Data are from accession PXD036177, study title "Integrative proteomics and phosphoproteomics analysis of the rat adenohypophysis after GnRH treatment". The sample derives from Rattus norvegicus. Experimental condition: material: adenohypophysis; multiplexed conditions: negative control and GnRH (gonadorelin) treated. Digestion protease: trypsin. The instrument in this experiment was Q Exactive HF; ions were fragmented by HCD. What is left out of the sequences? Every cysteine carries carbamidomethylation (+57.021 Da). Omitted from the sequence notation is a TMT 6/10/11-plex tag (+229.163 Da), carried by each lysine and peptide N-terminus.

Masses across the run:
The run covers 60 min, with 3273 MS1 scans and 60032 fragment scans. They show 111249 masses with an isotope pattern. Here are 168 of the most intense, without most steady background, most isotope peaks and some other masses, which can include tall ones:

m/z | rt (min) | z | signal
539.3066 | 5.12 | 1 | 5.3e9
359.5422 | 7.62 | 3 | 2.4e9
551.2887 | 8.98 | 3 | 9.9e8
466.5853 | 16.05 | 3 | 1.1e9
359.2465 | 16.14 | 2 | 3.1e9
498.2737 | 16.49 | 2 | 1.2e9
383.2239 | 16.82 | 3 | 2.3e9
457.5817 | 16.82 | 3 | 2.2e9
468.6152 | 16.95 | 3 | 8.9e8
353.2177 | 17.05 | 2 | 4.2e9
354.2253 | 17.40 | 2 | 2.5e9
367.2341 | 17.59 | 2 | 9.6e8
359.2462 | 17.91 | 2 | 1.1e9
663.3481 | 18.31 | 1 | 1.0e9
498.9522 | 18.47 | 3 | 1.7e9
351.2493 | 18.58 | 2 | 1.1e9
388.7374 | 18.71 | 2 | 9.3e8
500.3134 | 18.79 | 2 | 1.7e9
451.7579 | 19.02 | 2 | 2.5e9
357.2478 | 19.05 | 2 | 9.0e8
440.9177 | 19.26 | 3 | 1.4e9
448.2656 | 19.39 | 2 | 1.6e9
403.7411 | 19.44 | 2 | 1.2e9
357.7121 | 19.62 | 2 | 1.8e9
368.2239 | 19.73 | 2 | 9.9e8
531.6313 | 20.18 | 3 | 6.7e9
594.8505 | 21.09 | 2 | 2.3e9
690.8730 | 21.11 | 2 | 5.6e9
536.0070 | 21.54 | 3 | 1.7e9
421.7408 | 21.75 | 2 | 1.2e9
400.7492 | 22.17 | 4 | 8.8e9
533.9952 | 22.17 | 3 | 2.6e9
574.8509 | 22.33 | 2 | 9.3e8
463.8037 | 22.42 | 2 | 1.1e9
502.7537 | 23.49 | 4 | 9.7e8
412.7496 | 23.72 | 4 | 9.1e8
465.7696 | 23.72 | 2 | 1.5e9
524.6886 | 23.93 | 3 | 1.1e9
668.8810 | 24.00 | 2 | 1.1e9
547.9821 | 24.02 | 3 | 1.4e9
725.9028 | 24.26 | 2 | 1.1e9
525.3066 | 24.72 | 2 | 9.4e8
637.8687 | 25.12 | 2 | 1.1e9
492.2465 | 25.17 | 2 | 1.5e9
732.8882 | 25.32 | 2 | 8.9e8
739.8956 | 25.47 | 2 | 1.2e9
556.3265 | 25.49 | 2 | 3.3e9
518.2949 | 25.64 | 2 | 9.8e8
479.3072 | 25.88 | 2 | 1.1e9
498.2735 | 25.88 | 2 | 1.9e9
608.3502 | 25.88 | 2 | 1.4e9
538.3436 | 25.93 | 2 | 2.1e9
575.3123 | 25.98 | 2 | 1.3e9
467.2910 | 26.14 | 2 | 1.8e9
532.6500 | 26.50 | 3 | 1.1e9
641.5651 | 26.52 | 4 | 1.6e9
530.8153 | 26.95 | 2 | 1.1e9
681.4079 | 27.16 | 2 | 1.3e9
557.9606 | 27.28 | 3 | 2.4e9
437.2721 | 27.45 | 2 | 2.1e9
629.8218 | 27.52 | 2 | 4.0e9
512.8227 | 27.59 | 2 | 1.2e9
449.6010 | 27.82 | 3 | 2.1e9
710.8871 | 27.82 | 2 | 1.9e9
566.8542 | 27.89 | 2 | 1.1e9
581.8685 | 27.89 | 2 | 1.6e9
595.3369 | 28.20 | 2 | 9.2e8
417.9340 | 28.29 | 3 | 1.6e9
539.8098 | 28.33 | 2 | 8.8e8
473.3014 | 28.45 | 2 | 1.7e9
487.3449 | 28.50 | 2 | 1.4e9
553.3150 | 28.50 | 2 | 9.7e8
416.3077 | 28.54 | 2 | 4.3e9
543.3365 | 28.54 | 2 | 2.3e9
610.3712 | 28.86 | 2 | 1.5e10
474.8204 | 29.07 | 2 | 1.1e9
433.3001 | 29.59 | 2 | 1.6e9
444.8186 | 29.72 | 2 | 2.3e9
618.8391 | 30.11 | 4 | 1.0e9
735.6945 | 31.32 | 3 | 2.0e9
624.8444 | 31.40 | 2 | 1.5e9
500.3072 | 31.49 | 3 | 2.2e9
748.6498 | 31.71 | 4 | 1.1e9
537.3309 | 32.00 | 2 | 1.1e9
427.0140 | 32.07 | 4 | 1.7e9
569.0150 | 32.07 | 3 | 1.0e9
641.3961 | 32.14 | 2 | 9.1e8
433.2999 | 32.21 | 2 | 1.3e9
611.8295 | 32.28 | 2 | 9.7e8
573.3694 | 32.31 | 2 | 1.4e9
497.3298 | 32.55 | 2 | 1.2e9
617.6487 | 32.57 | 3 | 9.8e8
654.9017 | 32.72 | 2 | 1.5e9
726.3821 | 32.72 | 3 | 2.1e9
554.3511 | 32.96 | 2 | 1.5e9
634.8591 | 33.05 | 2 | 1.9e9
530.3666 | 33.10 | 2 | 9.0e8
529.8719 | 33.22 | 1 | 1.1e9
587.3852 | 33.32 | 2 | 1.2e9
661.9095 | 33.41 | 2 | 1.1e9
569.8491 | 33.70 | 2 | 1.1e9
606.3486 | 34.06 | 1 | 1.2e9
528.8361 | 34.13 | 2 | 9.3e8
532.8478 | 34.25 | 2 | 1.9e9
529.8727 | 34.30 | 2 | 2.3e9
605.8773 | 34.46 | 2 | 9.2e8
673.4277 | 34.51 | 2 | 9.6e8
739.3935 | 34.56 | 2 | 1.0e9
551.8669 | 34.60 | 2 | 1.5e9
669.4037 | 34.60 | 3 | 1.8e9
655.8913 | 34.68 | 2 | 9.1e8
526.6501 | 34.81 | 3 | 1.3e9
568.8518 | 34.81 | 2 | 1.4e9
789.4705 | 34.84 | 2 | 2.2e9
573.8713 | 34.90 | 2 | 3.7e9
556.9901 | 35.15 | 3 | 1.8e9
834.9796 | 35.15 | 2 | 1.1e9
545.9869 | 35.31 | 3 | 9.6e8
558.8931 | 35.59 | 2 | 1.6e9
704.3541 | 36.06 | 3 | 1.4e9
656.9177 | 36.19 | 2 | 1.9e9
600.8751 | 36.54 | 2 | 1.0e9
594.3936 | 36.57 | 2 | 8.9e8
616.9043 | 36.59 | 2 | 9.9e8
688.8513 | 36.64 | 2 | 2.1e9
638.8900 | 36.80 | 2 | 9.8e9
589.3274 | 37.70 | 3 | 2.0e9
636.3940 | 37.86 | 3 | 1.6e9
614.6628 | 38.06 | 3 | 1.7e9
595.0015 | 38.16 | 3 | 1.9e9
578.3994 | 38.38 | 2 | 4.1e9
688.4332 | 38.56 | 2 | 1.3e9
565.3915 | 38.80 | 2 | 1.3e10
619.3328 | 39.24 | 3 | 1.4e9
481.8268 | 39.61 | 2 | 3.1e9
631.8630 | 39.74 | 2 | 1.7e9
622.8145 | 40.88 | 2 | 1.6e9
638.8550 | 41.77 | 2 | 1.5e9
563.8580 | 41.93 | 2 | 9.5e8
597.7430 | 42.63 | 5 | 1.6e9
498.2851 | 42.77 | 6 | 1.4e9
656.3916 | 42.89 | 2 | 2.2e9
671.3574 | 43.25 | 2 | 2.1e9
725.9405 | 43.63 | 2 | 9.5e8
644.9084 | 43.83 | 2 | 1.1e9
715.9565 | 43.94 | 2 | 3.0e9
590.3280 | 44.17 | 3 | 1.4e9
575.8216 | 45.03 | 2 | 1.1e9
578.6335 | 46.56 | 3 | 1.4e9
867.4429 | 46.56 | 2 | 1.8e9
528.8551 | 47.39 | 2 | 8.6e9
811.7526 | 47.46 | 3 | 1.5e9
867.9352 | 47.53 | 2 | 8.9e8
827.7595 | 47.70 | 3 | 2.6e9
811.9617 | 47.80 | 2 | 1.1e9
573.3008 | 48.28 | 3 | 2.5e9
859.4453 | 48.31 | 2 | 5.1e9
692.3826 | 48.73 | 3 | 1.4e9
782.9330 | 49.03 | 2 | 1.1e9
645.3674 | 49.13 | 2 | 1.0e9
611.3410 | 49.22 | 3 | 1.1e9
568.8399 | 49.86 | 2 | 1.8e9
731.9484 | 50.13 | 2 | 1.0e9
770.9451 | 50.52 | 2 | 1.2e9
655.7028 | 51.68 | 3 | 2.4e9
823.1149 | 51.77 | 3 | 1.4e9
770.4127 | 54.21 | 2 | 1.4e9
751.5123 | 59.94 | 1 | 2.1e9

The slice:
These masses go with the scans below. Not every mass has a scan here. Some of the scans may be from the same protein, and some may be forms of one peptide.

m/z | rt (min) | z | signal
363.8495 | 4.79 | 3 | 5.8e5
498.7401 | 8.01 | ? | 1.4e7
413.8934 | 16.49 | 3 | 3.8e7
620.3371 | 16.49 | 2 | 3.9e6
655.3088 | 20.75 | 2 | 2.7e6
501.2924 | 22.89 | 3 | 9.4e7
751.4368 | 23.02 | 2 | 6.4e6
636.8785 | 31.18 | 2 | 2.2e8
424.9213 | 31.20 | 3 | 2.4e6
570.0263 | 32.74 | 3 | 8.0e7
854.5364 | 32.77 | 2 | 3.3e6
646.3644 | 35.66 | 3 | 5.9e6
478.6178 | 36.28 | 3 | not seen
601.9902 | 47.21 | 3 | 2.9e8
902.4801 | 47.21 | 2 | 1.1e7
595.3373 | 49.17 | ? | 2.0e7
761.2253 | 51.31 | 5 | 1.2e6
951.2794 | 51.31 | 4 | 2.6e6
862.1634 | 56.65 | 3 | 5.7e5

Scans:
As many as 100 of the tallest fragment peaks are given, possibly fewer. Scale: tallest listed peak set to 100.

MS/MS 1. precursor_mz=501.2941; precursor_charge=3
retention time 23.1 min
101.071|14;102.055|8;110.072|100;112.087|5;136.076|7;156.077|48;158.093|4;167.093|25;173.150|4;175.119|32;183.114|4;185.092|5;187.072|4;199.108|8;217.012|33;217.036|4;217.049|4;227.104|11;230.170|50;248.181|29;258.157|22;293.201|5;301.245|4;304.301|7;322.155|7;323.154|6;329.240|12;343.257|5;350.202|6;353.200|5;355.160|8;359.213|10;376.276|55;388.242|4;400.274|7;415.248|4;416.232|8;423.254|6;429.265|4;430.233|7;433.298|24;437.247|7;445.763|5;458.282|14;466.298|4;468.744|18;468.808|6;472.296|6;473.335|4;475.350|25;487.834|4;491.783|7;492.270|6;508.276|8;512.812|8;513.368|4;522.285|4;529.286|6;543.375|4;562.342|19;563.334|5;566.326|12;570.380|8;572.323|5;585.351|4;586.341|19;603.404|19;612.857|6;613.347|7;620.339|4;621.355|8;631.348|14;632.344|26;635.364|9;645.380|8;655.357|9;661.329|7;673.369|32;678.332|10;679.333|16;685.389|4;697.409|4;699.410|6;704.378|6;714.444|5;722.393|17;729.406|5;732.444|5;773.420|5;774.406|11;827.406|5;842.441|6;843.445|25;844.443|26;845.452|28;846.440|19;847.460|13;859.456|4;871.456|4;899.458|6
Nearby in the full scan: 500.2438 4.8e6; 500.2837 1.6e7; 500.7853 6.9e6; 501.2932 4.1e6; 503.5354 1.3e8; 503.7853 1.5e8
Labelled peaks:
- y_1, 376.276
- intact tag, 230.170
- b_4, 673.369
- y_2, 475.350
- b_3, 586.341
- y_3, 603.404
- imm. Q, 101.071
- b_2, 458.282
- b_1, 359.213
- b_4-18, 655.357
- imm. E, 102.055
- a_4, 645.380
- b_6, 899.458
- y_4, 732.444
- y_8^2+, 572.323
- y_4-18, 714.444
- y_8-18^2+, 563.334
- y_5^2+, 415.248
Shortlist:
* EVQSPEQVK (prob. 0.99)

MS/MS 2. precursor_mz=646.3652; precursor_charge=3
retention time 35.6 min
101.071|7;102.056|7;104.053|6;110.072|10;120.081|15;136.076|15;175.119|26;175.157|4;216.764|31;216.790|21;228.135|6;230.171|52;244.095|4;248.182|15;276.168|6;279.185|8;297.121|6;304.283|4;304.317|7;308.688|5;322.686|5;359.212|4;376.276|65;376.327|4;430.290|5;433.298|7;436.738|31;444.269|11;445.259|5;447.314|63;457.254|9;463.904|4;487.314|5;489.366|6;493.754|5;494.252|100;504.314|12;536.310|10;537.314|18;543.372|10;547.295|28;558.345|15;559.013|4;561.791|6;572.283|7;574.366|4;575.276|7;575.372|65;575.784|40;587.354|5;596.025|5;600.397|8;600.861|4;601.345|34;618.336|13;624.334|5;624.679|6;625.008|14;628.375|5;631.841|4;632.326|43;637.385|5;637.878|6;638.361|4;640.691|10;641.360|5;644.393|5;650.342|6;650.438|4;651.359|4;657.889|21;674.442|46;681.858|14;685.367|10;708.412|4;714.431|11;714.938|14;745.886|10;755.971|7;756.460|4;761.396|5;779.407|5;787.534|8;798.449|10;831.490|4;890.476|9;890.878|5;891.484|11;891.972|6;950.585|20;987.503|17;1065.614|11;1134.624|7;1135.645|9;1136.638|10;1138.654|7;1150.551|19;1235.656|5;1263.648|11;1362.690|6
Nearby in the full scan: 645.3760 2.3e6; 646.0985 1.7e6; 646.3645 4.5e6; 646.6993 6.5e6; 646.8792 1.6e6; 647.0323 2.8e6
Labelled peaks:
- b_6^2+, 494.252
- y_3, 575.372
- y_1, 376.276
- y_2, 447.314
- intact tag, 230.171
- y_4, 674.442
- b_8^2+, 632.326
- b_7^2+, 575.784
- b_5^2+, 436.738
- y_6, 950.585
- b_7, 1150.551
- b_6, 987.503
- imm. Y, 136.076
- y_3-17, 558.345
- b_9^2+, 681.858
- b_8, 1263.648
- y_7, 1065.614
- b_10^2+, 745.886
- precursor-17^3+, 640.691
- y_5, 787.534
- imm. Q, 101.071
- imm. E, 102.056
- b_9, 1362.690
- int VQ, 228.135
- a_2, 487.314
- y_2-17, 430.290
- b_3^2+, 322.686
- a_8, 1235.656
- y_9-18^2+, 638.361
- b_1, 359.212
Shortlist:
* EREIDDYIVQAK (prob. 0.99)

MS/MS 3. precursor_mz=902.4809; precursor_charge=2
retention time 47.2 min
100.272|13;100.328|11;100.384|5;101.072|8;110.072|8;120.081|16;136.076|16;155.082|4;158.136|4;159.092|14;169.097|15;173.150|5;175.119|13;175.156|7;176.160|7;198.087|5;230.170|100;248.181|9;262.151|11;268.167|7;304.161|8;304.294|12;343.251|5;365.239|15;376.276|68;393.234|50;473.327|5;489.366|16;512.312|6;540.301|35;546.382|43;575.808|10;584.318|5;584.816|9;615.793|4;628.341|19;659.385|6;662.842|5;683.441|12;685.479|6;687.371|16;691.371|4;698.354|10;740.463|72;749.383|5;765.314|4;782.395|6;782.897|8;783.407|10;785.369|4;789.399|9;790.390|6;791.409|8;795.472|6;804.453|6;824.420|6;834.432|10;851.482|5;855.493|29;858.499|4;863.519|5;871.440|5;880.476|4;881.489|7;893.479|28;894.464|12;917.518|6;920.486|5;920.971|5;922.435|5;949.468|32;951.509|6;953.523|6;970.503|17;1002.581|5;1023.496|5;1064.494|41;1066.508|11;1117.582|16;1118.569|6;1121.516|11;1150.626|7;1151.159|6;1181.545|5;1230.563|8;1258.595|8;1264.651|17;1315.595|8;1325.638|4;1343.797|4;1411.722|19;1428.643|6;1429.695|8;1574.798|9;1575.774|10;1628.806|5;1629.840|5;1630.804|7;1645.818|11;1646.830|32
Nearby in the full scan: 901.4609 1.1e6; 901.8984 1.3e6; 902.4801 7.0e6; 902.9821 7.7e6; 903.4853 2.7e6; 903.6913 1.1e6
Labelled peaks:
- intact tag, 230.170
- y_5, 740.463
- y_1, 376.276
- b_1, 393.234
- y_3, 546.382
- b_6, 1064.494
- b_2, 540.301
- b_5, 949.468
- y_6, 855.493
- precursor-18^2+, 893.479
- y_10, 1411.722
- y_9, 1264.651
- y_8, 1117.582
- y_2, 489.366
- imm. Y, 136.076
- imm. F, 120.081
- b_3, 687.371
- a_1, 365.239
- y_4, 683.441
- b_7, 1121.516
- b_4, 834.432
- b_9, 1315.595
- imm. H, 110.072
- a_2, 512.312
Shortlist:
* YFFFDDGHGLK (prob. 0.99)

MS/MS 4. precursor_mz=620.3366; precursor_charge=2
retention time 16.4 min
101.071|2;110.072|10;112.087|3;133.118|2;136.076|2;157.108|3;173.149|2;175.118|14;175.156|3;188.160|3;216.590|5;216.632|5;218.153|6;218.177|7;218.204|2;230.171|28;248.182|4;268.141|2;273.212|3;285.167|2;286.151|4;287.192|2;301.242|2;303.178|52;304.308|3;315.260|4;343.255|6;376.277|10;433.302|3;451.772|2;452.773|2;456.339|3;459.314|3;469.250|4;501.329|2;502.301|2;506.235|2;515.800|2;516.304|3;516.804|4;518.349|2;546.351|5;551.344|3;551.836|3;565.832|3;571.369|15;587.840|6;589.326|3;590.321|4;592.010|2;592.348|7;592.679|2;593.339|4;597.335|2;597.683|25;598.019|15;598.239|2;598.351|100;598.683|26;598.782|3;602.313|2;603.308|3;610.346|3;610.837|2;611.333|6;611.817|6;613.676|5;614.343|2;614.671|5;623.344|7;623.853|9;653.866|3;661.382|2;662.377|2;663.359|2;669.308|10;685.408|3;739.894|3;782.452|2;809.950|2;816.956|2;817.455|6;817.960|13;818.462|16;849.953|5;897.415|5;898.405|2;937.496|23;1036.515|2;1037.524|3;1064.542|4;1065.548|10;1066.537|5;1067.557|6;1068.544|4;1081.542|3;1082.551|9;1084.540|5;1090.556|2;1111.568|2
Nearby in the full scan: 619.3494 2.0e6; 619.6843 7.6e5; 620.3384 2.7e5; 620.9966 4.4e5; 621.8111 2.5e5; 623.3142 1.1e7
Labelled peaks:
- y_2, 303.178
- intact tag, 230.171
- b_6, 937.496
- b_3, 571.369
- y_1, 175.118
- imm. H, 110.072
- b_7, 1065.548
- y_5, 669.308
- precursor-17^2+, 611.817
- precursor-18^2+, 611.333
- b_1, 343.255
- y_7, 897.415
- b_6^2+, 469.250
- y_2-17, 286.151
- a_1, 315.260
- b_2, 456.339
- b_4, 685.408
- imm. R-17, 112.087
- y_1-18, 157.108
- imm. Q, 101.071
- y_2-18, 285.167
Shortlist:
* LLDNHDQR (prob. 0.99)

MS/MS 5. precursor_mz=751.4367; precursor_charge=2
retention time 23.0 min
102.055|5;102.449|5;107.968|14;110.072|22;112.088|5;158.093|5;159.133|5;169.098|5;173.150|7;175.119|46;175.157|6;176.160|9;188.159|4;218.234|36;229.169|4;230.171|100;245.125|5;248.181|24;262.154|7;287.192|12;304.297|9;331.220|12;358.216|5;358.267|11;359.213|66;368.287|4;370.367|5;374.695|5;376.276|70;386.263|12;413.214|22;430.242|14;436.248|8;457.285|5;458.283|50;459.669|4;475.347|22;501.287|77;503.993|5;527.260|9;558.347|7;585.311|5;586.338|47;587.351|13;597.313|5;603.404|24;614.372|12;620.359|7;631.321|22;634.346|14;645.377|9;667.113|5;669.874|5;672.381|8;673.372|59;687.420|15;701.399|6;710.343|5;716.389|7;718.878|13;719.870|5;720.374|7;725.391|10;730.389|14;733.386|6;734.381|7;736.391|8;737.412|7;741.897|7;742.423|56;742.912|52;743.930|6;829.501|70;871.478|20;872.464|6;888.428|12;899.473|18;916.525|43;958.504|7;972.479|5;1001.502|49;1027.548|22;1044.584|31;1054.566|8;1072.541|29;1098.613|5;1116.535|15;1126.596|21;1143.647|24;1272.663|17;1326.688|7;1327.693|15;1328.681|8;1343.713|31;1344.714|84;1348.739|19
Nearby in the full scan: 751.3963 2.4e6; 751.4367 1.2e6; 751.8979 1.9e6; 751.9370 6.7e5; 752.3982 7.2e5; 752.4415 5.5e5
The same neutral mass as scan 1, in a different charge state and at about the same time. Recurring here: scan 1's b_1, b_2, b_3, b_4, b_6, y_1, y_2 and y_3.
Labelled peaks:
- intact tag, 230.171
- y_1, 376.276
- y_5, 829.501
- b_1, 359.213
- b_4, 673.372
- precursor-18^2+, 742.423
- precursor-17^2+, 742.912
- b_2, 458.283
- b_3, 586.338
- y_6, 916.525
- y_7, 1044.584
- y_3, 603.404
- y_8, 1143.647
- y_2, 475.347
- y_7-17, 1027.548
- b_8, 1126.596
- b_6, 899.473
- a_1, 331.220
- y_1-18, 358.267
- a_4, 645.377
- a_3, 558.347
- y_4-17^2+, 358.216
- imm. E, 102.055
Shortlist:
* EVQSPEQVK (prob. 0.99)
Probable second peptide in the scan: GVDLQESNPASR [z=2] - y_1 175.119, y_2 262.154, b_2 386.263, y_4 430.242, b_3 501.287, b_4 614.372, b_6 871.478, b_7 958.504, y_9 1001.502, b_8 1072.541, y_10 1116.535

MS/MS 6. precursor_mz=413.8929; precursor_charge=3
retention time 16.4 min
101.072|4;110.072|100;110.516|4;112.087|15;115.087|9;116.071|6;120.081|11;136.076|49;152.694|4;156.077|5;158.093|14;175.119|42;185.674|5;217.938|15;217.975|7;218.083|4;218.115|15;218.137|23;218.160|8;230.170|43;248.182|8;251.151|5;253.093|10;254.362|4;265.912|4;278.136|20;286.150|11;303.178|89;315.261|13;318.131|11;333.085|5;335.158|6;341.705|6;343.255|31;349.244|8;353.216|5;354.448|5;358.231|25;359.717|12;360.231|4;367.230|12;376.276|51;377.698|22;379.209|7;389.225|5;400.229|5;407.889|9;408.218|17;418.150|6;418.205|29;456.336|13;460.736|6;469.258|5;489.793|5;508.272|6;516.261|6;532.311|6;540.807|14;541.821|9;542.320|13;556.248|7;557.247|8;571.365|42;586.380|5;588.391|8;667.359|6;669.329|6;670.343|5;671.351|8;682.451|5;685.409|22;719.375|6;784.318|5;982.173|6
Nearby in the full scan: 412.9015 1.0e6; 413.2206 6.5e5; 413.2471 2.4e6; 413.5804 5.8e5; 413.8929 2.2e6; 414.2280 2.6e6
Same neutral mass as scan 4, in a different charge state and at about the same time. The peaks in common include that scan's b_1, b_2, b_3, b_4, y_1 and y_2.
Labelled peaks:
- imm. H, 110.072
- y_2, 303.178
- intact tag, 230.170
- b_3, 571.365
- y_1, 175.119
- b_1, 343.255
- y_3, 418.205
- b_4, 685.409
- y_4^2+, 278.136
- precursor-17^3+, 408.218
- imm. R-17, 112.087
- y_1-17, 158.093
- a_1, 315.261
- b_2, 456.336
- y_2-17, 286.150
- int HD, 253.093
- precursor-18^3+, 407.889
- b_6-17^2+, 460.736
- y_5^2+, 335.158
- imm. Q, 101.072
Shortlist:
* LLDNHDQR (prob. 0.99)

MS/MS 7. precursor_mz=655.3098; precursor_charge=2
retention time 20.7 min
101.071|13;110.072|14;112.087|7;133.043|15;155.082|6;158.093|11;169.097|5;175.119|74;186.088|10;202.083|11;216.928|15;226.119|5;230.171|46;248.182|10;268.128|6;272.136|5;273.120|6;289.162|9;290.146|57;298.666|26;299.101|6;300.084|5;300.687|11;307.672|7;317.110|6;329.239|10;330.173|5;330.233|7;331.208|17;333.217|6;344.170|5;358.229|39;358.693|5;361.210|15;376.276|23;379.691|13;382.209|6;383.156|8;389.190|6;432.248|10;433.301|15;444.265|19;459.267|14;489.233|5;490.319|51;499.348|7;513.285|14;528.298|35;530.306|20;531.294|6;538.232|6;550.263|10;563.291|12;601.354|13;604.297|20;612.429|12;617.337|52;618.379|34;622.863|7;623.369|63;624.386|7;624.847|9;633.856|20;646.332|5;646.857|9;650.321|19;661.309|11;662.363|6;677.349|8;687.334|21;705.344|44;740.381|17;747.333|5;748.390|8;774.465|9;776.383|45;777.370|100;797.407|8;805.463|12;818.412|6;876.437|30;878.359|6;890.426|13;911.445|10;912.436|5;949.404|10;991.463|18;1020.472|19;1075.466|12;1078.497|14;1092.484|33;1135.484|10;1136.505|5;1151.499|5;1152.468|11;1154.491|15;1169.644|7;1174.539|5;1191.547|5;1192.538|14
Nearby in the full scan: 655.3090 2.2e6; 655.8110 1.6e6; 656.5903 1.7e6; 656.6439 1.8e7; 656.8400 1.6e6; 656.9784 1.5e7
Labelled peaks:
- y_1, 175.119
- y_2, 290.146
- intact tag, 230.171
- b_8, 1020.472
- b_4, 650.321
- b_1, 361.210
- b_3, 563.291
- y_1-17, 158.093
- b_9, 1135.484
- b_2, 432.248
- y_9, 949.404
- imm. R-17, 112.087
- y_8, 878.359
- b_6, 818.412
- y_2-17, 273.120
- a_1, 333.217
- y_7, 747.333
- y_2-18, 272.136
Shortlist:
* MAMSPASDDR (prob. 0.99)

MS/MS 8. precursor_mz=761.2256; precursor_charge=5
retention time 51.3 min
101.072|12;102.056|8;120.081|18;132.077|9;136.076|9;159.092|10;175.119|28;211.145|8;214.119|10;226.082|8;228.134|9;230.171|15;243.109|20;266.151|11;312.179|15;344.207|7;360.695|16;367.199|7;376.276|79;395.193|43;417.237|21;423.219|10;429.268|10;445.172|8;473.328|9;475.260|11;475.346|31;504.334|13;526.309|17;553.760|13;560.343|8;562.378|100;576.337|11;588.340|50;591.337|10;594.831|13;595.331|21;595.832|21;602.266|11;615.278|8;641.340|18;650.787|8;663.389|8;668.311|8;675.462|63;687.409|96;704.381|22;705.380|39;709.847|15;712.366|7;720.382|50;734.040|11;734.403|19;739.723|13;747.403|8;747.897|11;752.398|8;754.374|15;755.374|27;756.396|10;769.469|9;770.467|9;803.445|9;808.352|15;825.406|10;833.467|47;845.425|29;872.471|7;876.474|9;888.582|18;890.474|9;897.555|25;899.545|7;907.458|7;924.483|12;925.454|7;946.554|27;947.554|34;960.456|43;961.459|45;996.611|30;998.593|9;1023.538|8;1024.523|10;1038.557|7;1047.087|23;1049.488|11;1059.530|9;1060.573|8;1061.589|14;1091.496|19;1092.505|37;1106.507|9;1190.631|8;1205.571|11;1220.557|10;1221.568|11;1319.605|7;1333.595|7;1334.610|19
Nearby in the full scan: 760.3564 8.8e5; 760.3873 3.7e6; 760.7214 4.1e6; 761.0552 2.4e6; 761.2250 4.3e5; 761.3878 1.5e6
Labelled peaks:
- y_3, 562.378
- b_4, 687.409
- y_1, 376.276
- y_4, 675.462
- b_3, 588.340
- int PPAE, 395.193
- y_2, 475.346
- b_7, 996.611
- b_6, 897.555
- y_18^2+, 1047.087
- y_6, 888.582
- intact tag, 230.171
- imm. Q, 101.072
- int PPA, 266.151
- b_2, 475.260
- imm. E, 102.056
- int NTND, 445.172
- a_3, 560.343
- y_18-17^2+, 1038.557
Shortlist:
* MNIVPIVNTNDAVVPPAEPNSDLQGVNVISVK (prob. 0.90)

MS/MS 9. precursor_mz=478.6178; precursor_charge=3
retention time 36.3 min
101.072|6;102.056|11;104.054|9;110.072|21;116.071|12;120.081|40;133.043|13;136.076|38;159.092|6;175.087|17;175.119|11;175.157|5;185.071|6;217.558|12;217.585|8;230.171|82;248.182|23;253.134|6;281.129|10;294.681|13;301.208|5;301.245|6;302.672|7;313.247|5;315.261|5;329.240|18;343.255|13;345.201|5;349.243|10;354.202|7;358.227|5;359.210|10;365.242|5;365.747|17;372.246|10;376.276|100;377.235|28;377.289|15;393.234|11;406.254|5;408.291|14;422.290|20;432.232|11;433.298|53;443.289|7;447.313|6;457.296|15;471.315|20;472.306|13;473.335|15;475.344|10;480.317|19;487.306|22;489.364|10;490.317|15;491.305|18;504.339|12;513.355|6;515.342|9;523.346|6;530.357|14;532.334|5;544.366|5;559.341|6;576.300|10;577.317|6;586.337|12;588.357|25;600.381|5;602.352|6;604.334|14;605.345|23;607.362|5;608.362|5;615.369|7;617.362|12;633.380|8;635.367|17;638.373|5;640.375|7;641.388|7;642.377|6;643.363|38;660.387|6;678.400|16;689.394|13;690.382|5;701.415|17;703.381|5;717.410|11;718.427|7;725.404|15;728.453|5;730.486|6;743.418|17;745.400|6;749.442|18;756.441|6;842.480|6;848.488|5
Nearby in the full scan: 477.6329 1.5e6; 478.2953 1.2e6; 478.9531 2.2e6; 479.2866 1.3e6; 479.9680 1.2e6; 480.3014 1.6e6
Labelled peaks:
- intact tag, 230.171
- b_1, 329.240
- b_2, 457.296
- b_3, 604.334
- y_5-18, 586.337
- b_4, 717.410
- y_1, 175.119
- y_6^2+, 359.210
- imm. M, 104.054
- y_5^2+, 302.672
- a_1, 301.245
- imm. Q, 101.072
Shortlist:
* VQM(+15.99)LISTLQR (prob. 0.65)

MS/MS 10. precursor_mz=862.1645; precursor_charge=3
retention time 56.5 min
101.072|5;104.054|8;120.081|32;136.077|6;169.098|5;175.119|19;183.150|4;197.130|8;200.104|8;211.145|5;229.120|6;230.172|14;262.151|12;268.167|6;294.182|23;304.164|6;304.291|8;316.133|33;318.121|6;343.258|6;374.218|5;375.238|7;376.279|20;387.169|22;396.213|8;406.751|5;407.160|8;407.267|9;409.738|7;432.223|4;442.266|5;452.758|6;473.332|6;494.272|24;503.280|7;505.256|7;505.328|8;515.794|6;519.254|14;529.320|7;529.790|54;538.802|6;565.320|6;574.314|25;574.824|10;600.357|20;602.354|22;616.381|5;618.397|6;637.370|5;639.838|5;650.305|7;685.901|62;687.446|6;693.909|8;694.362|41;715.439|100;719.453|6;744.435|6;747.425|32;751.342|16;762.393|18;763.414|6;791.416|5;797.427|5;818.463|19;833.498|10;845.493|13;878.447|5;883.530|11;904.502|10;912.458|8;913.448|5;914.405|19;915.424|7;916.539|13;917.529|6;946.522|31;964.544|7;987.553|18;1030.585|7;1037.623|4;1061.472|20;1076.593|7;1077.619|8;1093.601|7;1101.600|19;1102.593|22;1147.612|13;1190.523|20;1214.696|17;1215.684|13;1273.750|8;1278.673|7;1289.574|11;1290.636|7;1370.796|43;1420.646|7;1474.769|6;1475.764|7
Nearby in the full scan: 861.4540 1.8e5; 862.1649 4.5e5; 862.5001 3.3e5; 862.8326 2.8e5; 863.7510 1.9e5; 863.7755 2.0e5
Labelled peaks:
- b_5, 715.439
- y_10^2+, 685.901
- y_10, 1370.796
- int PAM(+15.99), 316.133
- y_6-18, 946.522
- int PPV, 294.182
- int PAM(+15.99)A, 387.169
- b_4, 602.354
- y_1, 376.279
- b_9, 1101.600
- b_10, 1214.696
- intact tag, 230.172
- b_7, 883.530
- y_5, 833.498
- int IPPV, 407.267
- y_2, 505.328
- y_7, 1077.619
- imm. M, 104.054
- y_9, 1273.750
- y_6, 964.544
- b_1, 343.258
- y_4, 719.453
- a_5, 687.446
- y_3, 618.397
- y_9^2+, 637.370
Shortlist:
* IGMAIPAM(+15.99)AIPPVIMNTLEK (prob. 0.99)

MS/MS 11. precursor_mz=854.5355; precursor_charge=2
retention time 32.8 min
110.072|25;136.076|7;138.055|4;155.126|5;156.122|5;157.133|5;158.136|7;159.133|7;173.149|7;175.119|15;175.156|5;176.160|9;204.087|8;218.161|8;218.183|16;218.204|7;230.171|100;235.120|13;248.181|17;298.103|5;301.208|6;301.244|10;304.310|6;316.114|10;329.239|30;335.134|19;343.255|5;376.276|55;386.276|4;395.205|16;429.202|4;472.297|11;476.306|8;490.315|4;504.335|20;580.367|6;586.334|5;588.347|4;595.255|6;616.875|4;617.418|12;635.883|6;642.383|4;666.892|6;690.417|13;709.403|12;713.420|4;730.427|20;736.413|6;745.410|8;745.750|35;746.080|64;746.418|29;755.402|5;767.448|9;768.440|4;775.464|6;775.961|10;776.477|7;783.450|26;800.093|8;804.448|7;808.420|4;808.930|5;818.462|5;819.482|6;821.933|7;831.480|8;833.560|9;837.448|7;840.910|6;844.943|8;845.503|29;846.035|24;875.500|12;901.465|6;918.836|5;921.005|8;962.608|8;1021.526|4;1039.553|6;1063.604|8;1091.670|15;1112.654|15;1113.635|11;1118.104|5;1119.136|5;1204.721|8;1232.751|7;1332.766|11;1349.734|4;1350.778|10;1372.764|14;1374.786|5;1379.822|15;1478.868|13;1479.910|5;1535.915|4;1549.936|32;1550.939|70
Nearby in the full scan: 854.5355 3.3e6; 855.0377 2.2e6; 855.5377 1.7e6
Labelled peaks:
- intact tag, 230.171
- y_1, 376.276
- b_1, 329.239
- precursor-17^2+, 846.035
- y_2, 504.335
- b_5, 1091.670
- y_7, 1379.822
- y_7^2+, 690.417
- y_3, 617.418
- y_5, 875.500
- b_7, 1332.766
- a_1, 301.244
- b_3, 833.560
- b_4, 962.608
- b_2, 476.306
- b_6, 1204.721
- y_6, 1232.751
- b_7^2+, 666.892
- y_6^2+, 616.875
Shortlist:
* VFKEEIQK (prob. 0.99)

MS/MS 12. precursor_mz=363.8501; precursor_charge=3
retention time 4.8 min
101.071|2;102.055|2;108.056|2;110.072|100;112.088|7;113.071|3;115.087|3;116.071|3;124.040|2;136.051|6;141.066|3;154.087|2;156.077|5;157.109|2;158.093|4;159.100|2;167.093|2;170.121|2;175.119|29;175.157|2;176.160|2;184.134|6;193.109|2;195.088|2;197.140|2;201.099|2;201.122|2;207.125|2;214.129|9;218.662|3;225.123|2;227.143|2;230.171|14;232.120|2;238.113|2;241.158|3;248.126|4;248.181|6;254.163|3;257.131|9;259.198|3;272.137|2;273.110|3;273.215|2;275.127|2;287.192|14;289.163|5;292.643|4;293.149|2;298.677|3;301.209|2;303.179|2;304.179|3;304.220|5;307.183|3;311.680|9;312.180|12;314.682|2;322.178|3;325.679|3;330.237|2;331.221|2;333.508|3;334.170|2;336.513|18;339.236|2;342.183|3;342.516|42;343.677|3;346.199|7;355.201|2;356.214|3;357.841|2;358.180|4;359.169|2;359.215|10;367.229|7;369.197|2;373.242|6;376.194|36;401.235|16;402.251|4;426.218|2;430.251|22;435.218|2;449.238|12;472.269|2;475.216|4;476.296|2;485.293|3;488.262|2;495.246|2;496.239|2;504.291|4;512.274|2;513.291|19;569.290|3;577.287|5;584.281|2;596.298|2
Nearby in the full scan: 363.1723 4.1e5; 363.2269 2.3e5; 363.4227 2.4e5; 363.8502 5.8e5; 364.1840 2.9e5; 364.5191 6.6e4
Labelled peaks:
- imm. H, 110.072
- precursor-64^3+, 342.516
- y_3, 376.194
- y_1, 175.119
- b_2, 430.251
- b_3-64, 513.291
- intact tag, 230.171
- b_1, 359.215
- y_4^2+, 257.131
- imm. R-17, 112.088
- y_2, 289.163
- b_3, 577.287
- y_1-17, 158.093
- y_4-18^2+, 248.126
- imm. E, 102.055
- y_2-17, 272.137
- y_3-17, 359.169
- a_1, 331.221
- y_4-18, 495.246
- y_1-18, 157.109
Shortlist:
* EAM(+15.99)HSNR (prob. 0.85)

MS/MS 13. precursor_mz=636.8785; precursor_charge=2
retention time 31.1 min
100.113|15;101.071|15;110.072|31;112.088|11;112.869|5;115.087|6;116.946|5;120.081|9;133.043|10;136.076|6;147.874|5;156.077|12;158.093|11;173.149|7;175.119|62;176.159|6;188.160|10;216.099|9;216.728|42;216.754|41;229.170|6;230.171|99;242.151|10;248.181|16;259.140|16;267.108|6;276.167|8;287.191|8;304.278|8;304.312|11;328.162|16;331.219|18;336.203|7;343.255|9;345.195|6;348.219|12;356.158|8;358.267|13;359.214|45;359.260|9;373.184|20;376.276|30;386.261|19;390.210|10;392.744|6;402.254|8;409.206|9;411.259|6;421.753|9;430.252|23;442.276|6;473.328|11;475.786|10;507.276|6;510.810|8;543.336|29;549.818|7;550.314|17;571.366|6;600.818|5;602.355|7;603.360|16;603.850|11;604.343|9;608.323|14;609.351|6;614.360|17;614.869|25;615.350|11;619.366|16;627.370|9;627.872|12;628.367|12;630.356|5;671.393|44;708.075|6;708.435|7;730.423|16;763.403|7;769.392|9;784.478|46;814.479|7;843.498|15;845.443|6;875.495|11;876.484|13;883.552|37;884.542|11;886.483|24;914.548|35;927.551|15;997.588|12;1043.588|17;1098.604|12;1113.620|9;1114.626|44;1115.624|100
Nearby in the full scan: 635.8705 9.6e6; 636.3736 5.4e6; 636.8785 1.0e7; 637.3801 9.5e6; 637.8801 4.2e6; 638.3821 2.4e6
Labelled peaks:
- intact tag, 230.171
- y_1, 175.119
- b_5, 784.478
- b_1, 359.214
- b_4, 671.393
- b_6, 883.552
- y_8, 914.548
- b_3, 543.336
- b_2, 430.252
- y_3-17, 373.184
- a_1, 331.219
- y_6, 730.423
- y_2-17, 259.140
- y_7, 843.498
- imm. Q, 101.071
- b_7, 997.588
- precursor-17^2+, 628.367
- precursor-18^2+, 627.872
- y_1-17, 158.093
- imm. R-17, 112.088
- y_3, 390.210
- y_2, 276.167
- a_2, 402.254
Shortlist:
* EAIQLVNTR (prob. 0.99)

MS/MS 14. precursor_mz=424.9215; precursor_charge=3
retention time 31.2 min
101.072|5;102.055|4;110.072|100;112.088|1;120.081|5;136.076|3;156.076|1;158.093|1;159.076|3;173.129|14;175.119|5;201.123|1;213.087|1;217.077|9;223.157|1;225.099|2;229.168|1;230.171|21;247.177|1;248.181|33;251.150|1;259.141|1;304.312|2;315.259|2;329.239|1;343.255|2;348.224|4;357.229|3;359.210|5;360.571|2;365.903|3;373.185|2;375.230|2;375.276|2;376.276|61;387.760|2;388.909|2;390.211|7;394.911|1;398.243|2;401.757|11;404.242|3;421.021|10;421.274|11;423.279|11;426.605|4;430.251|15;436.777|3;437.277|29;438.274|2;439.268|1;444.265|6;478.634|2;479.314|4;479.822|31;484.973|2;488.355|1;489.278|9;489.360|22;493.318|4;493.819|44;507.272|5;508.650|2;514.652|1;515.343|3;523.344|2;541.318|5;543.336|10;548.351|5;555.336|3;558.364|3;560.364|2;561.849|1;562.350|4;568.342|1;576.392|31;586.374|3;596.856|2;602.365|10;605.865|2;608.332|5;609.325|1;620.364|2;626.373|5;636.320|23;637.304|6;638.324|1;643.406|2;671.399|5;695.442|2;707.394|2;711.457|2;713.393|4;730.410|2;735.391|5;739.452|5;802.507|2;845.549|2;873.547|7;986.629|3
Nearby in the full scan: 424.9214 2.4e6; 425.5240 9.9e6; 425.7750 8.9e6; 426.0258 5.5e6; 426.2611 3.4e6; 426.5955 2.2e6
Same neutral mass as scan 13, in a different charge state and at about the same time. The peaks in common include that scan's b_1, b_2, b_3, b_4, y_1 and y_3.
Labelled peaks:
- intact tag, 230.171
- b_2, 430.251
- b_3, 543.336
- y_5, 602.365
- y_4, 489.278
- y_3, 390.211
- imm. Q, 101.072
- b_4, 671.399
- b_1, 359.210
- y_1, 175.119
- y_6-17, 713.393
- imm. E, 102.055
- a_3, 515.343
- y_3-17, 373.185
- y_1-17, 158.093
- imm. R-17, 112.088
- y_2-17, 259.141
Shortlist:
* EAIQLVNTR (prob. 0.90)

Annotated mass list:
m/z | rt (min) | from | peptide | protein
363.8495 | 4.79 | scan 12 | EAM(+15.99)HSNR | Aldh18a1
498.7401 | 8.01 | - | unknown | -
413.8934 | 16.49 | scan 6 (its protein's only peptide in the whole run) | LLDNHDQR | Gtf2e2 (rests on one peptide)
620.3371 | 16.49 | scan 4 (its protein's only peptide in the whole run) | LLDNHDQR | Gtf2e2 (rests on one peptide)
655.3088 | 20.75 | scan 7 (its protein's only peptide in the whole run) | MAMSPASDDR | Gpc1 (rests on one peptide)
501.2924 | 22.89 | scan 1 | EVQSPEQVK | Bclaf1
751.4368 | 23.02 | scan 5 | EVQSPEQVK | Bclaf1
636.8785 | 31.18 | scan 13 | EAIQLVNTR | Aldh18a1
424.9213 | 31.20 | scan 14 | EAIQLVNTR | Aldh18a1
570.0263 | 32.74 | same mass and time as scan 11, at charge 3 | VFKEEIQK | Bclaf1
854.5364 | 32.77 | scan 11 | VFKEEIQK | Bclaf1
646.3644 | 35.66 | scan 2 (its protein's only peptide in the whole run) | EREIDDYIVQAK | Reep3 (rests on one peptide)
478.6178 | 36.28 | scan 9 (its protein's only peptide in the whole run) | VQM(+15.99)LISTLQR (uncertain) | Ppp1r26, if the peptide is right (rests on one peptide)
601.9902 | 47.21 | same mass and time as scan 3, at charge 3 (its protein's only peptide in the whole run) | YFFFDDGHGLK | Spcs3 (rests on one peptide)
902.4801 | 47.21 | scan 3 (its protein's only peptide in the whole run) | YFFFDDGHGLK | Spcs3 (rests on one peptide)
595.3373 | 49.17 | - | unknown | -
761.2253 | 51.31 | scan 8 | MNIVPIVNTNDAVVPPAEPNSDLQGVNVISVK | Aldh18a1
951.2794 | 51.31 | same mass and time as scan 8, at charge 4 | MNIVPIVNTNDAVVPPAEPNSDLQGVNVISVK | Aldh18a1
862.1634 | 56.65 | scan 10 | IGMAIPAM(+15.99)AIPPVIMNTLEK | Sfxn3

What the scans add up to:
- Scans 1, 5 and 11: 2 peptides of Mitochondrial fission regulator 2 (Bclaf1, A0A0G2K1G0). These scans cover residues 498-506 and 679-686 of its 926 residues.
- Scans 8, 12, 13 and 14: 3 peptides of Delta-1-pyrroline-5-carboxylate synthase (Aldh18a1, A0A8I6AAN3). These scans cover residues 213-244, 508-514 and 531-539 of its 795 residues.